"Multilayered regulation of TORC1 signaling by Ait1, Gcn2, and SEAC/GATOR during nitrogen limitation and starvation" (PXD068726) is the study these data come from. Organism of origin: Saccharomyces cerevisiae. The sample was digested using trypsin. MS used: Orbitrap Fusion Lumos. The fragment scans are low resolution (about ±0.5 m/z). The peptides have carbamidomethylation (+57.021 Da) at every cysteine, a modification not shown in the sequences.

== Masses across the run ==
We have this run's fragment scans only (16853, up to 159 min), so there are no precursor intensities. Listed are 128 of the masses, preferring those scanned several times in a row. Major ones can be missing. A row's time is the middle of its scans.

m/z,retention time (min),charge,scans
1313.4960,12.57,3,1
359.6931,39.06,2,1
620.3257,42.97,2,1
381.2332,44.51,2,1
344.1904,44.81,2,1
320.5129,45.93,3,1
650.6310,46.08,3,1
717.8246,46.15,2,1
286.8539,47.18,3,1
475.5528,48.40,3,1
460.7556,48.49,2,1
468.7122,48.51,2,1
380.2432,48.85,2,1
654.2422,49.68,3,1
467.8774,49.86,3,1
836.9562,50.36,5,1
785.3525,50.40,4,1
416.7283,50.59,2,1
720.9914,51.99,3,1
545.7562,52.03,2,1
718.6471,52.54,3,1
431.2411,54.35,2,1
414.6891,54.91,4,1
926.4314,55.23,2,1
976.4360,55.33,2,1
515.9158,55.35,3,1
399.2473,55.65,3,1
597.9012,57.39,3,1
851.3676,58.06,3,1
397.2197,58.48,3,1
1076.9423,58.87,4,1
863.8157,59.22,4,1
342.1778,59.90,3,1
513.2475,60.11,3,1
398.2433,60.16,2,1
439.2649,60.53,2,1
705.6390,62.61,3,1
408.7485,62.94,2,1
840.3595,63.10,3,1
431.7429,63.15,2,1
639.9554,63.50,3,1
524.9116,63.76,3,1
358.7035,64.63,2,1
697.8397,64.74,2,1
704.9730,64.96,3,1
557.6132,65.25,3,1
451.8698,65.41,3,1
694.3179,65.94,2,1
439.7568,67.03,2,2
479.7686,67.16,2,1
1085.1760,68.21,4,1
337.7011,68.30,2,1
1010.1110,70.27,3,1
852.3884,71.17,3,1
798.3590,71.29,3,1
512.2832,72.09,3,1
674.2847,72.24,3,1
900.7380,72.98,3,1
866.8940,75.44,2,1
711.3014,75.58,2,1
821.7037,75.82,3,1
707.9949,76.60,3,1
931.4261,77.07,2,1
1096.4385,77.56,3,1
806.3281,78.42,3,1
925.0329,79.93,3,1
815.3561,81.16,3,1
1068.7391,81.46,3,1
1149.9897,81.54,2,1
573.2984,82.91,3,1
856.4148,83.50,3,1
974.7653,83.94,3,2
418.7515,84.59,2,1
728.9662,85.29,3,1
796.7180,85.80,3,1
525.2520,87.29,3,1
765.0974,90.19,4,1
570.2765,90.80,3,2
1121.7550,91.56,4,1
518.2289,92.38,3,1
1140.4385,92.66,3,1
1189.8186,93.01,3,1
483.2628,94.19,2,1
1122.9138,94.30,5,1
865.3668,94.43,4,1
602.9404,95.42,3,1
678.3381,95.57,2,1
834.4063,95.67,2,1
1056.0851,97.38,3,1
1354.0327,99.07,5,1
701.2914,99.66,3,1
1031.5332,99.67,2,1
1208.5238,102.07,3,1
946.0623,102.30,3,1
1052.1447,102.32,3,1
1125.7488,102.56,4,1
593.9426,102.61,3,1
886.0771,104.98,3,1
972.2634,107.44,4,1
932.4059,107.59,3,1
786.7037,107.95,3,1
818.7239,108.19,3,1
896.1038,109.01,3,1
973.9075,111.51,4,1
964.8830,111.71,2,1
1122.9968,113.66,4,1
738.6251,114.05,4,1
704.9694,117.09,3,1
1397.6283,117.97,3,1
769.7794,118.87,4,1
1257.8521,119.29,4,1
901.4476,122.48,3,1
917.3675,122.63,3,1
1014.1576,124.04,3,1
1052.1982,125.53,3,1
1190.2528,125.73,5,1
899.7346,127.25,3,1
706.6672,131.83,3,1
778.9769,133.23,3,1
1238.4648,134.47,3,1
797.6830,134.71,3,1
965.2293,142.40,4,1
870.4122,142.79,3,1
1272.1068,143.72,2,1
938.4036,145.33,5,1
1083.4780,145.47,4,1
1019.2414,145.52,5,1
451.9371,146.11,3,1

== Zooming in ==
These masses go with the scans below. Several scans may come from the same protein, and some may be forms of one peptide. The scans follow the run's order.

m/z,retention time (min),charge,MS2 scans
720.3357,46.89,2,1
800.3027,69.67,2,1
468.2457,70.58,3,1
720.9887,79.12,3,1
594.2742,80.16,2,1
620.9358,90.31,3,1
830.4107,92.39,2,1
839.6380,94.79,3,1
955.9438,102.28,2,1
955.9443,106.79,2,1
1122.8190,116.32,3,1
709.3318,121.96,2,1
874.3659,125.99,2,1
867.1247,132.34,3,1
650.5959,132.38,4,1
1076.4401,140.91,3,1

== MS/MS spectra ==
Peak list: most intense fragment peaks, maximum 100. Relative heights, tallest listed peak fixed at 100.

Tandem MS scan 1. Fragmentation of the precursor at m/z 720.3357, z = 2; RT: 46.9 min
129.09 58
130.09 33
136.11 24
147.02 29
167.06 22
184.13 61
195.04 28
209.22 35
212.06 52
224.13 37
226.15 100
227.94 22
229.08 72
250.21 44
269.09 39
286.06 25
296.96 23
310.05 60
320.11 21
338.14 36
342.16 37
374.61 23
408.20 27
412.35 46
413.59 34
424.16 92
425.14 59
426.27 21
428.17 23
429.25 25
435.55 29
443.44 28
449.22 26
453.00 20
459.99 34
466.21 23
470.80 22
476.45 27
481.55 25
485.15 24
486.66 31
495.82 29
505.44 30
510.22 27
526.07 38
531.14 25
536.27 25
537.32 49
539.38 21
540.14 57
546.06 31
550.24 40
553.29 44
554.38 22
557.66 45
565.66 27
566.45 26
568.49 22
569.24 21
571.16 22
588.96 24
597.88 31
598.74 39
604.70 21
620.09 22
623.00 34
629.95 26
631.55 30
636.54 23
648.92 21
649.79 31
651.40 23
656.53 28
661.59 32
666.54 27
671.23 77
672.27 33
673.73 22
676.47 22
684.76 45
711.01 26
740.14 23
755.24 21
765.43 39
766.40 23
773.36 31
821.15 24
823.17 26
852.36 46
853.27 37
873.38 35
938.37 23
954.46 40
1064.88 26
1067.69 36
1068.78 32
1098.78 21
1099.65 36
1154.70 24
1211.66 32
Assignments:
147.02: y1 +K
310.05: y2 +Y
424.16: y3 +N
537.32: y4 +I
651.40: y5 +N
765.43: y6 +N
852.36: y7 +S
1211.66: y11
229.08: b2 +NN
286.06: b3 +G
129.09: y1-H2O
212.06: b2-NH3
269.09: b3-NH3
571.16: b6-NH3
136.11: imm. Y
766.40: y6 iso1
Top candidate: NNGSNTSNNINYK
Confidence: 0.99

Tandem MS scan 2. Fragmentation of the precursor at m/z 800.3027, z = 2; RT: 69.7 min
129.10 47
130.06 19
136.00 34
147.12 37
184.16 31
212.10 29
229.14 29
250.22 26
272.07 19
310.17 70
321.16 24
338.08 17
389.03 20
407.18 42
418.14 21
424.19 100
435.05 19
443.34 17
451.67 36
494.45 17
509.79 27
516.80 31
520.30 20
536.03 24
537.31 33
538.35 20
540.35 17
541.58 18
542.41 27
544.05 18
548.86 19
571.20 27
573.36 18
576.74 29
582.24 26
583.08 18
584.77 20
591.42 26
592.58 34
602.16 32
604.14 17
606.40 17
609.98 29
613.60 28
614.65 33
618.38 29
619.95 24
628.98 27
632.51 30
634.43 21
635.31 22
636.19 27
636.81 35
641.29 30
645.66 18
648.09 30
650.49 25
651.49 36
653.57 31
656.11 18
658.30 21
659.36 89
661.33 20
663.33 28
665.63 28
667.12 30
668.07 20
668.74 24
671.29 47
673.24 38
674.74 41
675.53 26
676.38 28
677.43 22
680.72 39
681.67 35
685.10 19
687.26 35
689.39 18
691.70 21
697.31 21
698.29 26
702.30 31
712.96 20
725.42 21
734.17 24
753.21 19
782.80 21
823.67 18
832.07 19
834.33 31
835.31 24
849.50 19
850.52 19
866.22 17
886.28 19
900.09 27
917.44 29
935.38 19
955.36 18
Against scan 1, the neutral mass is about 159.93 Da heavier. Recurring here: that scan's b2, y1, y2, y3, y4 and y5.
Assignments:
147.12: y1 +K
310.17: y2 +Y
424.19: y3 +N
537.31: y4 +I
651.49: y5 +N
229.14: b2 +NN
129.10: y1-H2O
520.30: y4-NH3
834.33: y7-H3PO4
935.38: y8-H3PO4
212.10: b2-NH3
435.05: b4-H2O
136.00: imm. Y
Top candidate: NNGS[Phospho]NTS[Phospho]NNINYK
Confidence: 0.80
Close rivals: NNGS[Phospho]NT[Phospho]SNNINYK [0.15]

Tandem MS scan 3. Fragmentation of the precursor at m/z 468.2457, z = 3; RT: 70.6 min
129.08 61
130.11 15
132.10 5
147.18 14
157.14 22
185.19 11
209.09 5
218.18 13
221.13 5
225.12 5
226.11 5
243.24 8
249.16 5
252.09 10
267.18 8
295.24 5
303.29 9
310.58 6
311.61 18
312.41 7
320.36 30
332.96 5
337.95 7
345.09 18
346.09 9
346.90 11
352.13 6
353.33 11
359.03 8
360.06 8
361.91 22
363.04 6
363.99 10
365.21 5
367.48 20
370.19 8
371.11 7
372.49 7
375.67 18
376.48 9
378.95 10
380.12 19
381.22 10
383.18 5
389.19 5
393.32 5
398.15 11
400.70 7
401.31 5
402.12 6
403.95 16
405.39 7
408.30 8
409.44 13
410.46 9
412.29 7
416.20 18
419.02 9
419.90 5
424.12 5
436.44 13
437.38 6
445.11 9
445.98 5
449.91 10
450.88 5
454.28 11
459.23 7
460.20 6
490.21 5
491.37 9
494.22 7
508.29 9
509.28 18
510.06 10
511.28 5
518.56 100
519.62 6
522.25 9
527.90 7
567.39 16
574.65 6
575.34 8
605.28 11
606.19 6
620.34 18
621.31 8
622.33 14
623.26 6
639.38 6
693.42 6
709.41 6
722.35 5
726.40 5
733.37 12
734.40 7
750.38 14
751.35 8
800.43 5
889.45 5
Assignments:
147.18: y1 +K
218.18: y2 +A
416.20: y4 +PT
454.28: y8^2+
567.39: y10^2+ +PE
157.14: b2 +GV
733.37: y7-H2O
353.33: b7-H2O^2+
129.08: a2 or y1-H2O
518.56: y10-H3PO4^2+ or y9^2+
734.40: y7-H2O iso1
Top candidate: GVIPERAPS[Phospho]PTAK
Confidence: 0.99

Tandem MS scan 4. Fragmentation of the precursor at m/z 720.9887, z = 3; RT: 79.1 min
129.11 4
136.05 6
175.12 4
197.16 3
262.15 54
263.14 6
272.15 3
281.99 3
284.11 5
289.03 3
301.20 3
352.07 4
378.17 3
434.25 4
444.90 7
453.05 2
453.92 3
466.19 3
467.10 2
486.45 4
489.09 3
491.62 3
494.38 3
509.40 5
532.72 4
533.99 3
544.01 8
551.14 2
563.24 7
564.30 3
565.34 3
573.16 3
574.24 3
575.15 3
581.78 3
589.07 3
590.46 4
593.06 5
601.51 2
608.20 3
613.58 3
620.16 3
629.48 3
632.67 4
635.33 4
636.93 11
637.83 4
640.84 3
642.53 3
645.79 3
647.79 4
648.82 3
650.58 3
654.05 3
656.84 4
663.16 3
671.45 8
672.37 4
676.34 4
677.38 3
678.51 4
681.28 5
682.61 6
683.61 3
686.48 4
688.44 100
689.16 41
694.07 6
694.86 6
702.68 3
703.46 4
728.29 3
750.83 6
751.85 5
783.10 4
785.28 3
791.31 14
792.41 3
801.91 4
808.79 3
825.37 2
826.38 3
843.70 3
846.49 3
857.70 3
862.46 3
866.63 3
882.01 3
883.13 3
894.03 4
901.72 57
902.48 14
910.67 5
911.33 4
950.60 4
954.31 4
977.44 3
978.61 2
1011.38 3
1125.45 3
Assignments:
175.12: y1 +R
262.15: y2 +S
434.25: y4 +GD
703.46: y6 +LR
301.20: b3 +SGR
563.24: b5 +FD
676.34: b6 +I
791.31: b7 +D
862.46: b8 +A
977.44: b9 +D
636.93: y12-H3PO4^2+
901.72: b17-H3PO4^2+
688.44: precursor-H3PO4^3+
564.30: b5 iso1
792.41: b7 iso1
Top candidate: SGRFDIDADS[Phospho]EANLRGDSR
Confidence: 0.99

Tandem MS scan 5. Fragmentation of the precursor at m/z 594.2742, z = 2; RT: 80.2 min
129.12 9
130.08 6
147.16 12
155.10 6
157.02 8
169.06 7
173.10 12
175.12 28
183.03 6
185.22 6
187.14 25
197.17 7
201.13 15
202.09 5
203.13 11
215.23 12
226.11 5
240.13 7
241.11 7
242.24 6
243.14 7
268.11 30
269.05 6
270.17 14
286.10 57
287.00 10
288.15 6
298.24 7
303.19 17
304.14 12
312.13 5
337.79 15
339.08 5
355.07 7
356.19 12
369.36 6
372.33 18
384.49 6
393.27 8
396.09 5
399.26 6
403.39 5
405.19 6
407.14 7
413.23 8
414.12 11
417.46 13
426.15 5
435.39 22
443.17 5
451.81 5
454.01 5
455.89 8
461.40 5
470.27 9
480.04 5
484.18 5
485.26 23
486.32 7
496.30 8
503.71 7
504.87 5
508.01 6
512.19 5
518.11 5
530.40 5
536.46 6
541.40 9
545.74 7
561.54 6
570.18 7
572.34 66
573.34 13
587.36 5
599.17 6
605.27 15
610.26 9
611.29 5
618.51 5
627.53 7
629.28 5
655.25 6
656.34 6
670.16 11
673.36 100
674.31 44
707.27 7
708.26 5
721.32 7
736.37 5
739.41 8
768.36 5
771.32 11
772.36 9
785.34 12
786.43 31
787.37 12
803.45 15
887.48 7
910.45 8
Assignments:
303.19: y2 +QR
470.27: y3 +S[Phospho]
670.16: y5 +SI
771.32: y6 +T
203.13: b2 +DS
304.14: b3 +T
605.27: b6 +LTS
157.02: y1-H2O
485.26: y4-H3PO4
572.34: y5-H3PO4
673.36: y6-H3PO4
786.43: y7-H3PO4
887.48: y8-H3PO4
286.10: b3-H2O
399.26: b4-H2O
587.36: b6-H2O
175.12: y1 or a2
486.32: y4-H3PO4 iso1
573.34: y5-H3PO4 iso1
674.31: y6-H3PO4 iso1
Top candidate: DSTLTSIS[Phospho]QR
Confidence: 0.99

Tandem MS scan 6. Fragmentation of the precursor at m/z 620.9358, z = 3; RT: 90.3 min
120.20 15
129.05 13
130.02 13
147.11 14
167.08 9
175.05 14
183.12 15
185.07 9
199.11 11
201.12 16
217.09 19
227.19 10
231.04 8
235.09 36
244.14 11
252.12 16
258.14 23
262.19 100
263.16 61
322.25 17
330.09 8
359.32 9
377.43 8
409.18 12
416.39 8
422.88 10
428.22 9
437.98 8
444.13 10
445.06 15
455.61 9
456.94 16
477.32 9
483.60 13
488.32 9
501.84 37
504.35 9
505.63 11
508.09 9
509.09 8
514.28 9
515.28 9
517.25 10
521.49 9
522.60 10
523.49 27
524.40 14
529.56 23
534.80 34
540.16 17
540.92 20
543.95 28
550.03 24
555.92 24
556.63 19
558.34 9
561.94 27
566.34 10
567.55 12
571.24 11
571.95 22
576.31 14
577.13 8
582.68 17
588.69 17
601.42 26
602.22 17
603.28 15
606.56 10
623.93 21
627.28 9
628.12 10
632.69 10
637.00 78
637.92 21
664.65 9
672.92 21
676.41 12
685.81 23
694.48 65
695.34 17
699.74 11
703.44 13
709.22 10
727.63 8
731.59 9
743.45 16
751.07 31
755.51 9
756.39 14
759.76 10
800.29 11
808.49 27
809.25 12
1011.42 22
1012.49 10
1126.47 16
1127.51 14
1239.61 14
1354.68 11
Compared with scan 4, the neutral mass is about 300.16 Da lighter. Recurring here: that scan's y1, y2 and y6.
Assignments:
175.05: y1 +R
262.19: y2 +S
703.44: y6
445.06: y8^2+ +AN
685.81: y12^2+
244.14: y2-H2O
751.07: y14-H3PO4^2+
235.09: a2
588.69: precursor-H3PO4^3+
120.20: imm. F
Top candidate: FDIDADS[Phospho]EANLRGDSR
Confidence: 0.99

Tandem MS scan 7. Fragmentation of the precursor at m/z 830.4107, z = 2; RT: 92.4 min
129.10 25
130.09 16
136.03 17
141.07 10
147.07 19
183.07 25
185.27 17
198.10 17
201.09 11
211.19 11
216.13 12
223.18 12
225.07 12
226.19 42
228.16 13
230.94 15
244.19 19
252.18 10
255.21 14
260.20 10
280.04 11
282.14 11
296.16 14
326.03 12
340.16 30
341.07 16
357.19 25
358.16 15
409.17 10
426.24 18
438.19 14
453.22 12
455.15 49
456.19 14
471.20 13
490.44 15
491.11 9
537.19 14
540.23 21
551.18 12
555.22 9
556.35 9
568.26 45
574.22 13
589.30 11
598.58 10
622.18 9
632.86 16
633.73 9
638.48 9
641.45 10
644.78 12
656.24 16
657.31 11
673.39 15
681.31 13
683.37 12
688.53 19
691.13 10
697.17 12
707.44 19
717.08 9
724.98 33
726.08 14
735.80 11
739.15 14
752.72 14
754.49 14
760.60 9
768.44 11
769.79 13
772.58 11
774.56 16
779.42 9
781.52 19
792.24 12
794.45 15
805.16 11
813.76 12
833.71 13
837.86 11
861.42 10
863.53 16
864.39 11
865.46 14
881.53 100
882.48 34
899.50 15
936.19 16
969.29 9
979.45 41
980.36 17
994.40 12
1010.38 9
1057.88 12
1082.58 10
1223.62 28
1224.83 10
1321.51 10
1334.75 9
Assignments:
147.07: y1 +K
260.20: y2 +L
357.19: y3 +P
979.45: y8
490.44: y8^2+
1321.51: y11 +NDI
211.19: b2 +IP
453.22: b4 +QN
568.26: b5 +D
681.31: b6 +I
129.10: y1-H2O
426.24: y4-H3PO4
881.53: y8-H3PO4
1223.62: y11-H3PO4
724.98: y13-H3PO4^2+
551.18: b5-NH3
183.07: a2
540.23: a5
781.52: precursor-H3PO4^2+
980.36: y8 iso1
Top candidate: IPQNDIPQTES[Phospho]PLK
Confidence: 0.98

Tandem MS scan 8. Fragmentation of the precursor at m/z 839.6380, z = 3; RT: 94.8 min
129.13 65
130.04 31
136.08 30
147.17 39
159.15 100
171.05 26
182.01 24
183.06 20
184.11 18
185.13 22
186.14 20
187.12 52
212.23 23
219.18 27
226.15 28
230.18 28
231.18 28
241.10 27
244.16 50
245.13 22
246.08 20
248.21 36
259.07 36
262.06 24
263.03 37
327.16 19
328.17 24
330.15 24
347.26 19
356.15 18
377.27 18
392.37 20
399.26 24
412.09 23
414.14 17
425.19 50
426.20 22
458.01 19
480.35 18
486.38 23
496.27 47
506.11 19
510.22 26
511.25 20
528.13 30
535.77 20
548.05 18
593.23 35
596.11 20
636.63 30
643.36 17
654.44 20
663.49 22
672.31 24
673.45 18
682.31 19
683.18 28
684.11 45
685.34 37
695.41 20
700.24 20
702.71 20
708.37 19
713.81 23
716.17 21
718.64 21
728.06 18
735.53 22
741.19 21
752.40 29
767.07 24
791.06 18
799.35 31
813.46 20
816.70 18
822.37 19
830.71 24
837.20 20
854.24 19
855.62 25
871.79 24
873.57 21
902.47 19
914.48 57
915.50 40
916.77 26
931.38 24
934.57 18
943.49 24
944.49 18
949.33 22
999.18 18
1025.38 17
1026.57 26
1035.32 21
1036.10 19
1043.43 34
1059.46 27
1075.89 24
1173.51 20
Assignments:
147.17: y1 +K
262.06: y2 +D
425.19: y3 +Y
496.27: y4 +A
799.35: y7 +DGM
914.48: y8 +D
1043.43: y9 +E
708.37: y12^2+ +NEE
263.03: b2 +DM[Oxidation]
506.11: b4 +EN
593.23: b5 +S
916.77: b16^2+
129.13: y1-H2O
244.16: y2-H2O
1025.38: y9-H2O
136.08: imm. Y
915.50: y8 iso1
Top candidate: DM[Oxidation]ENSNGS[Phospho]GLNEEEDDGMAYDK via the M+1 peak
Confidence: 0.70
Close rivals: DM[Oxidation]ENS[Phospho]NGSGLNEEEDDGMAYDK via the M+1 peak [0.25]

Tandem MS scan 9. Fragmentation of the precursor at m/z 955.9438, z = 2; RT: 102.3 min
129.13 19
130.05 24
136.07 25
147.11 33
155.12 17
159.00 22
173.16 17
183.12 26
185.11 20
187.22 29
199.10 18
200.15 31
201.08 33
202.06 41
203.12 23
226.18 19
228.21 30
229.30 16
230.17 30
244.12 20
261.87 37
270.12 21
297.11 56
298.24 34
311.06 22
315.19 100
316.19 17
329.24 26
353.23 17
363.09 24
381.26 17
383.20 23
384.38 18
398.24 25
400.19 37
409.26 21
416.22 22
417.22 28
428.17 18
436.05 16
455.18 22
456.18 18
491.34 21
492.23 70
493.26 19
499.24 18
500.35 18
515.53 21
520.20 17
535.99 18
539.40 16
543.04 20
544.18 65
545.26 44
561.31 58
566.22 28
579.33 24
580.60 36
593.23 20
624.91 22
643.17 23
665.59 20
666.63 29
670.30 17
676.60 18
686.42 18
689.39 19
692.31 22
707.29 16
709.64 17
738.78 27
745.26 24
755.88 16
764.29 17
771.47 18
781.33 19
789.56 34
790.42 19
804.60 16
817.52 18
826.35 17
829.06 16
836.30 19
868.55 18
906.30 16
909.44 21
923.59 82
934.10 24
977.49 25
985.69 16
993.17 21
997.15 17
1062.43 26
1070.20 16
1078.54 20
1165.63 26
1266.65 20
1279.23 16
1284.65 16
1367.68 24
Assignments:
147.11: y1 +K
261.87: y2 +D
409.26: y3 +F
201.08: b2 +LS
315.19: b3 +N
428.17: b4 +I
129.13: y1-H2O
130.05: y1-NH3
244.12: y2-H2O
492.23: y4-H3PO4
579.33: y5-H3PO4
692.31: y6-H3PO4
1284.65: y12-H3PO4
183.12: b2-H2O
297.11: b3-H2O
173.16: a2
400.19: a4
689.39: a7
493.26: y4-H3PO4 iso1
Top candidate: LSNITTSTTSDIST[Phospho]FDK
Confidence: 0.75
Close rivals: LSNITTSTTSDIS[Phospho]TFDK [0.25]

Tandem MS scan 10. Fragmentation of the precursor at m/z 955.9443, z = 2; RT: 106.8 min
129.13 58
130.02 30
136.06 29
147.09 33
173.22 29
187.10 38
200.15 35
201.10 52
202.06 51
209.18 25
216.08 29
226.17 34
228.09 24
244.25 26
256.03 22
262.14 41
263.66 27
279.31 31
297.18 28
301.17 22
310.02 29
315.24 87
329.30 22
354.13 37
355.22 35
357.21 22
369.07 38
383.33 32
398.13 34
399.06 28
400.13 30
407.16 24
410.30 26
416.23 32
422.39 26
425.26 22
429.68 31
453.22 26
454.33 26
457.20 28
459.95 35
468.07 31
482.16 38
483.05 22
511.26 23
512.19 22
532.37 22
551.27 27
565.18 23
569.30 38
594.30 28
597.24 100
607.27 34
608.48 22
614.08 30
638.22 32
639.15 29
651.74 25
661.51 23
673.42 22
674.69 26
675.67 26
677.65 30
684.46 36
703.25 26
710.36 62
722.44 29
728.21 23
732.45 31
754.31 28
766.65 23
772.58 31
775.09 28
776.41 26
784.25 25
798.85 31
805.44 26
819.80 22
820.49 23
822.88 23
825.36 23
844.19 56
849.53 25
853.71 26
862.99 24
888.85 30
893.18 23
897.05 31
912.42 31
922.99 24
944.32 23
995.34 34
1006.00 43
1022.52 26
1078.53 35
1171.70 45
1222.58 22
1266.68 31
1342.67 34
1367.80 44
Assignments:
147.09: y1 +K
262.14: y2 +D
597.24: y5 +STF
710.36: y6 +I
825.36: y7 +D
912.42: y8 +S
798.85: y14^2+
201.10: b2 +LS
315.24: b3 +N
129.13: y1-H2O
297.18: b3-H2O
410.30: b4-H2O
511.26: b5-H3PO4
173.22: a2
Top candidate: LSNIT[Phospho]TSTTSDISTFDK
Confidence: 0.35
Close rivals: LSNITTS[Phospho]TTSDISTFDK [0.20]; LSNITTSTT[Phospho]SDISTFDK [0.15]; LSNITT[Phospho]STTSDISTFDK [0.15]; none of these [0.15]

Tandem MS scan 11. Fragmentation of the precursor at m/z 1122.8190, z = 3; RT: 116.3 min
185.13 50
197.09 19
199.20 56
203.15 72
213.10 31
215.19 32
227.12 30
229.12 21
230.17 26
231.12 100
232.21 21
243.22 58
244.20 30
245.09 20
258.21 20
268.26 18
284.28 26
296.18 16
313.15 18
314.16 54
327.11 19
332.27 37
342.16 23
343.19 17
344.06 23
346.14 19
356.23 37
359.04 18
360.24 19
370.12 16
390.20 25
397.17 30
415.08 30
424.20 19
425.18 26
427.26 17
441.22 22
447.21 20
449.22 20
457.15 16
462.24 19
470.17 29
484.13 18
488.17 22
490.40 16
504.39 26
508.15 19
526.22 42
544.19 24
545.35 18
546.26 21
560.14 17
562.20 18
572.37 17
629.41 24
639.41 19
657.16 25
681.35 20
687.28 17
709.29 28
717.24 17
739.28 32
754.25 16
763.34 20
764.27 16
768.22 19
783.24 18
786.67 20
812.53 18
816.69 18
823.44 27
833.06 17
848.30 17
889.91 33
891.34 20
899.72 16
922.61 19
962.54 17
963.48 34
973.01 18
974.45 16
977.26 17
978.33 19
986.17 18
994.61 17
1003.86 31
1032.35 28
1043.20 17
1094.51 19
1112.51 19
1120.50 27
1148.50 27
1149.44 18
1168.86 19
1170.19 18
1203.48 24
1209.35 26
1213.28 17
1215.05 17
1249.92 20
Assignments:
390.20: y3 +NEK
504.39: y4 +N
848.30: y7 +NDD
963.48: y8 +D
1148.50: y10 +GK
1112.51: y19^2+
231.12: b2 +TE
332.27: b3 +T
562.20: b5 +TE
258.21: y2-H2O
213.10: b2-H2O
314.16: b3-H2O
203.15: a2
1149.44: y10 iso1
Top candidate: TETTEIIEIINDEENDDEDGKDNDDNNEK
Confidence: 0.90

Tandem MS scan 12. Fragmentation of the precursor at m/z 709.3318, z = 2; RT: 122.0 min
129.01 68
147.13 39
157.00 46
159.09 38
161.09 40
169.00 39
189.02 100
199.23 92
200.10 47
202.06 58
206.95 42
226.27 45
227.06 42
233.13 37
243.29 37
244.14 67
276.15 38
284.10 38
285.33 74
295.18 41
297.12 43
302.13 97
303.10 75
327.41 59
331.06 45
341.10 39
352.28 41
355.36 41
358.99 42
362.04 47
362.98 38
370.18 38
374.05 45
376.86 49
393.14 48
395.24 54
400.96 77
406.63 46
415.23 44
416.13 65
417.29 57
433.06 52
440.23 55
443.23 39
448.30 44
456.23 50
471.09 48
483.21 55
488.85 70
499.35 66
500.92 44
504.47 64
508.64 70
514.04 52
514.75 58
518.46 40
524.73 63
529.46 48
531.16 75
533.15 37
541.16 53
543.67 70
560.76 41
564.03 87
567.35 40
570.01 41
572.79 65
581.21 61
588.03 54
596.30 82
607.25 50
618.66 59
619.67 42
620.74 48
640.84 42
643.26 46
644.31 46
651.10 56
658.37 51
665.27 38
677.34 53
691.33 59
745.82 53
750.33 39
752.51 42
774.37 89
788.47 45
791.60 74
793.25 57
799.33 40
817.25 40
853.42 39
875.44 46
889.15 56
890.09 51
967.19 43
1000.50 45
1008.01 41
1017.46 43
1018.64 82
Assignments:
147.13: y1 +K
400.96: y3 +SS[Phospho]
514.04: y4 +L
677.34: y5 +Y
774.37: y6 +P
889.15: y7 +D
189.02: b2 +GM
302.13: b3 +L
415.23: b4 +L
1017.46: b9
161.09: a2
Top candidate: GMLLNDPYLSS[Phospho]K
Confidence: 0.80
Close rivals: GMLLNDPYLS[Phospho]SK [0.20]

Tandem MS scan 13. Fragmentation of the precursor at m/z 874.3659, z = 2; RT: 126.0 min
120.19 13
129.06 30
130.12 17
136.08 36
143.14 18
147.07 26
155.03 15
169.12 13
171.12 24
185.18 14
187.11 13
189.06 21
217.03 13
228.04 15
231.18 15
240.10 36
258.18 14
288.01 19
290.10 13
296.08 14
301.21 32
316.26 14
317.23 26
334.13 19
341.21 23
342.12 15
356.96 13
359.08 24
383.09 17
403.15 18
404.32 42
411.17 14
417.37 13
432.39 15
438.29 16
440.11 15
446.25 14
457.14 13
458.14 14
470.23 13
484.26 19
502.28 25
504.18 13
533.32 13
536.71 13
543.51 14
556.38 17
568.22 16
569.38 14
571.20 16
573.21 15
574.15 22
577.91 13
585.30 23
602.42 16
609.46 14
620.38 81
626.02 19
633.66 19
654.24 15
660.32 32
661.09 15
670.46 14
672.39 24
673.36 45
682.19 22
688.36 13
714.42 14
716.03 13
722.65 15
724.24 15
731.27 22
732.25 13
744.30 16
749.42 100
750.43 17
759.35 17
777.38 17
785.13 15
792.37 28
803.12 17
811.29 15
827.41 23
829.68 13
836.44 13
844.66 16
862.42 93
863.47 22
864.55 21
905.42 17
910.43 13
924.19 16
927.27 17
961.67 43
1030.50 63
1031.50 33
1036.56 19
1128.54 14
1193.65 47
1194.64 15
Assignments:
147.07: y1 +K
317.23: y3 +GL
404.32: y4 +S
533.32: y5 +E
749.42: y7 +ES
862.42: y8 +I
961.67: y9 +V
189.06: b2 +ST
457.14: b4 +ST[Phospho]
129.06: y1-H2O
1193.65: y11-H3PO4
171.12: b2-H2O
258.18: b3-H2O
359.08: b4-H3PO4
620.38: y6 or b5
1030.50: b9-H3PO4 or y10-H3PO4
1128.54: y10 or b9
136.08: imm. Y
750.43: y7 iso1
863.47: y8 iso1
1194.64: y11-H3PO4 iso1
Top candidate: STST[Phospho]YS[Phospho]VIESESGLK
Confidence: 0.40
Close rivals: STS[Phospho]TYS[Phospho]VIESESGLK [0.25]; ST[Phospho]STYS[Phospho]VIESESGLK [0.10]; S[Phospho]TSTYS[Phospho]VIESESGLK [0.10]

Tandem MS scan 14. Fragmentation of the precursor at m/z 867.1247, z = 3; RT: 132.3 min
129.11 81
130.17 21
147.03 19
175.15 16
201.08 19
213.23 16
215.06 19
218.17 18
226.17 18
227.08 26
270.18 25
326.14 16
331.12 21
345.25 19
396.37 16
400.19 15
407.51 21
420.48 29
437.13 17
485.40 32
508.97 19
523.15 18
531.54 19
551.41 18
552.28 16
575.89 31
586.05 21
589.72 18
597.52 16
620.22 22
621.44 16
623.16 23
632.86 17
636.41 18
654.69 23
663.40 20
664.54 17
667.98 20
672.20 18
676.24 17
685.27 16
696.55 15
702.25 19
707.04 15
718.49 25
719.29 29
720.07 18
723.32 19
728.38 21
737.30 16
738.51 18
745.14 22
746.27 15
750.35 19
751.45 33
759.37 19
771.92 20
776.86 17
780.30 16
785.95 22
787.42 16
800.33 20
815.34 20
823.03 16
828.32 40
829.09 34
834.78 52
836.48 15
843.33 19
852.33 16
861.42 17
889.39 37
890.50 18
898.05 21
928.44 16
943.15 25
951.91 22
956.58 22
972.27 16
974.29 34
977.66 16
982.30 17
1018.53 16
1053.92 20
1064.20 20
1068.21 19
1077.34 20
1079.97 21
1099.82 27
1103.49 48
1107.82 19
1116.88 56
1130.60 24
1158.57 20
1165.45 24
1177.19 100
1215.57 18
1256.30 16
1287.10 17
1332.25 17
Assignments:
147.03: y1 +K
218.17: y2 +A
331.12: y3 +I
1215.57: y11
974.29: y18^2+
270.18: b3 +GVI
723.32: b7
1099.82: b20^2+
889.39: b9-H3PO4
129.11: a2 or y1-H2O
1116.88: y20^2+ or y21-H3PO4^2+
834.78: precursor-H3PO4^3+
861.42: precursor-H2O^3+
Top candidate: GVIPERAPS[Phospho]PTAKLEEALEEAIAK
Confidence: 0.90
Close rivals: GVIPERAPSPT[Phospho]AKLEEALEEAIAK [0.10]

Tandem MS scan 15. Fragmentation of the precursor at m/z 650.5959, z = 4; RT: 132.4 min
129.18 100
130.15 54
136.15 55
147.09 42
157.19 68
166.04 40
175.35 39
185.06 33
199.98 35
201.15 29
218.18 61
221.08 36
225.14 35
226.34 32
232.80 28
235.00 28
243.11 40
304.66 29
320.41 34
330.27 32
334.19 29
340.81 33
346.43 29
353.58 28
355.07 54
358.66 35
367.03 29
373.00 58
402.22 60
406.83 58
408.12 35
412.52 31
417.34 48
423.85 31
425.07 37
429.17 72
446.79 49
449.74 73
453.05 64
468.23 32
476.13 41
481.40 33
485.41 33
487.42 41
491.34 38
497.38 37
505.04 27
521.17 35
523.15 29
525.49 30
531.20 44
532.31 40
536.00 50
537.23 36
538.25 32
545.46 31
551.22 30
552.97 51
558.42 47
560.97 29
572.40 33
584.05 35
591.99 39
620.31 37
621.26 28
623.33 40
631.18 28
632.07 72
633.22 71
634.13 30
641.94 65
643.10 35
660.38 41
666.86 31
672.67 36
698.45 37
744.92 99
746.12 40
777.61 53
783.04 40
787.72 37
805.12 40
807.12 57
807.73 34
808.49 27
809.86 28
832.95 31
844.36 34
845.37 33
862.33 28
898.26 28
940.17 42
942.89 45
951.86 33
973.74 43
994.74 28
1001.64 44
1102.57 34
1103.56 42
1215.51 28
Same neutral mass as scan 14, at another charge and at about the same time. Recurring here: that scan's y1, y2 and y11.
Assignments:
147.09: y1 +K
218.18: y2 +A
402.22: y4 +AI
531.20: y5 +E
660.38: y6 +E
844.36: y8 +AL
973.74: y9 +E
1102.57: y10 +E
1215.51: y11 +L
672.67: y12^2+ +K
807.12: y15^2+ +PTA
157.19: b2 +GV
367.03: b4 +IP
129.18: a2 or y1-H2O
Top candidate: GVIPERAPS[Phospho]PTAKLEEALEEAIAK
Confidence: 0.98

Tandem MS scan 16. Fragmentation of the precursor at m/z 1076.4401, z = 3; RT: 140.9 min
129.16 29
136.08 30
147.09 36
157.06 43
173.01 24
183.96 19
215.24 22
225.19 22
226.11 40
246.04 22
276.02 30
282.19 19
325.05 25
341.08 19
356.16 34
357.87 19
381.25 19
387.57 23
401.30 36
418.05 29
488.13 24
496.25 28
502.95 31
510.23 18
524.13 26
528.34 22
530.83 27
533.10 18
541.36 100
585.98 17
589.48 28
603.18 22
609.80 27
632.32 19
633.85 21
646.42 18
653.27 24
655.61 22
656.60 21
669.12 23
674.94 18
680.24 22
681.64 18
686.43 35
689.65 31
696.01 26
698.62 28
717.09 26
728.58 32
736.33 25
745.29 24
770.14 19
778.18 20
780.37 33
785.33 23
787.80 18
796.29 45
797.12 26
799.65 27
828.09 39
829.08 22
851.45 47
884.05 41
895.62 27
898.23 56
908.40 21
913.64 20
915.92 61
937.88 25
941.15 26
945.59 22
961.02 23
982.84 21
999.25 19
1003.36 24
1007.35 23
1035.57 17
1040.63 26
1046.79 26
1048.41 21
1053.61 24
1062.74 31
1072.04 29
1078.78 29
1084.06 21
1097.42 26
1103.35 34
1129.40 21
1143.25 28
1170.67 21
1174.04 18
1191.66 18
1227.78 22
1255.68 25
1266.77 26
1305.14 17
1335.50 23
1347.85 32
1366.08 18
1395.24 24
Assignments: no ion series assigned
Top candidate: not identified

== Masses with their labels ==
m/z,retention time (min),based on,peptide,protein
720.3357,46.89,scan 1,NNGSNTSNNINYK,TOS7
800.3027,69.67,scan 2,NNGS[Phospho]NTS[Phospho]NNINYK (site uncertain),TOS7
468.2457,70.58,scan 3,GVIPERAPS[Phospho]PTAK,PLP2
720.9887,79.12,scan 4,SGRFDIDADS[Phospho]EANLRGDSR,TOS7
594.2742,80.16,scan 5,DSTLTSIS[Phospho]QR,TOS7
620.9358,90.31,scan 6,FDIDADS[Phospho]EANLRGDSR,TOS7
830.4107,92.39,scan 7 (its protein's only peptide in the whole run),IPQNDIPQTES[Phospho]PLK,SSN2 (rests on one peptide)
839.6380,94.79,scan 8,DM[Oxidation]ENSNGS[Phospho]GLNEEEDDGMAYDK via the M+1 peak (site uncertain),TOS7
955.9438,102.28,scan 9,LSNITTSTTSDIST[Phospho]FDK (site uncertain),TOS7
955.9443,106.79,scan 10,LSNIT[Phospho]TSTTSDISTFDK (site uncertain),TOS7
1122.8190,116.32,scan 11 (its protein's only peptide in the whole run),TETTEIIEIINDEENDDEDGKDNDDNNEK,ILM1 (rests on one peptide)
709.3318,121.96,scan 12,GMLLNDPYLSS[Phospho]K (site uncertain),TOS7
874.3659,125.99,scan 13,STST[Phospho]YS[Phospho]VIESESGLK (site uncertain),TOS7
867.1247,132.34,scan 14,GVIPERAPS[Phospho]PTAKLEEALEEAIAK (site uncertain),PLP2
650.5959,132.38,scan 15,GVIPERAPS[Phospho]PTAKLEEALEEAIAK,PLP2
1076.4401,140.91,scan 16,not assigned,-

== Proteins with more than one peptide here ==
- Scans 1, 2, 4, 5, 6, 8, 9, 10, 12 and 13: 8 peptides of Uncharacterized membrane protein TOS7 (TOS7, Q08157). These scans cover residues 203-233, 262-278, 282-303, 306-320, 331-343 and 403-412 of its 551 residues.
- Scans 3, 14 and 15: 2 peptides of Phosducin-like protein 2 (PLP2, Q12017). These scans cover residues 27-50 of its 286 residues.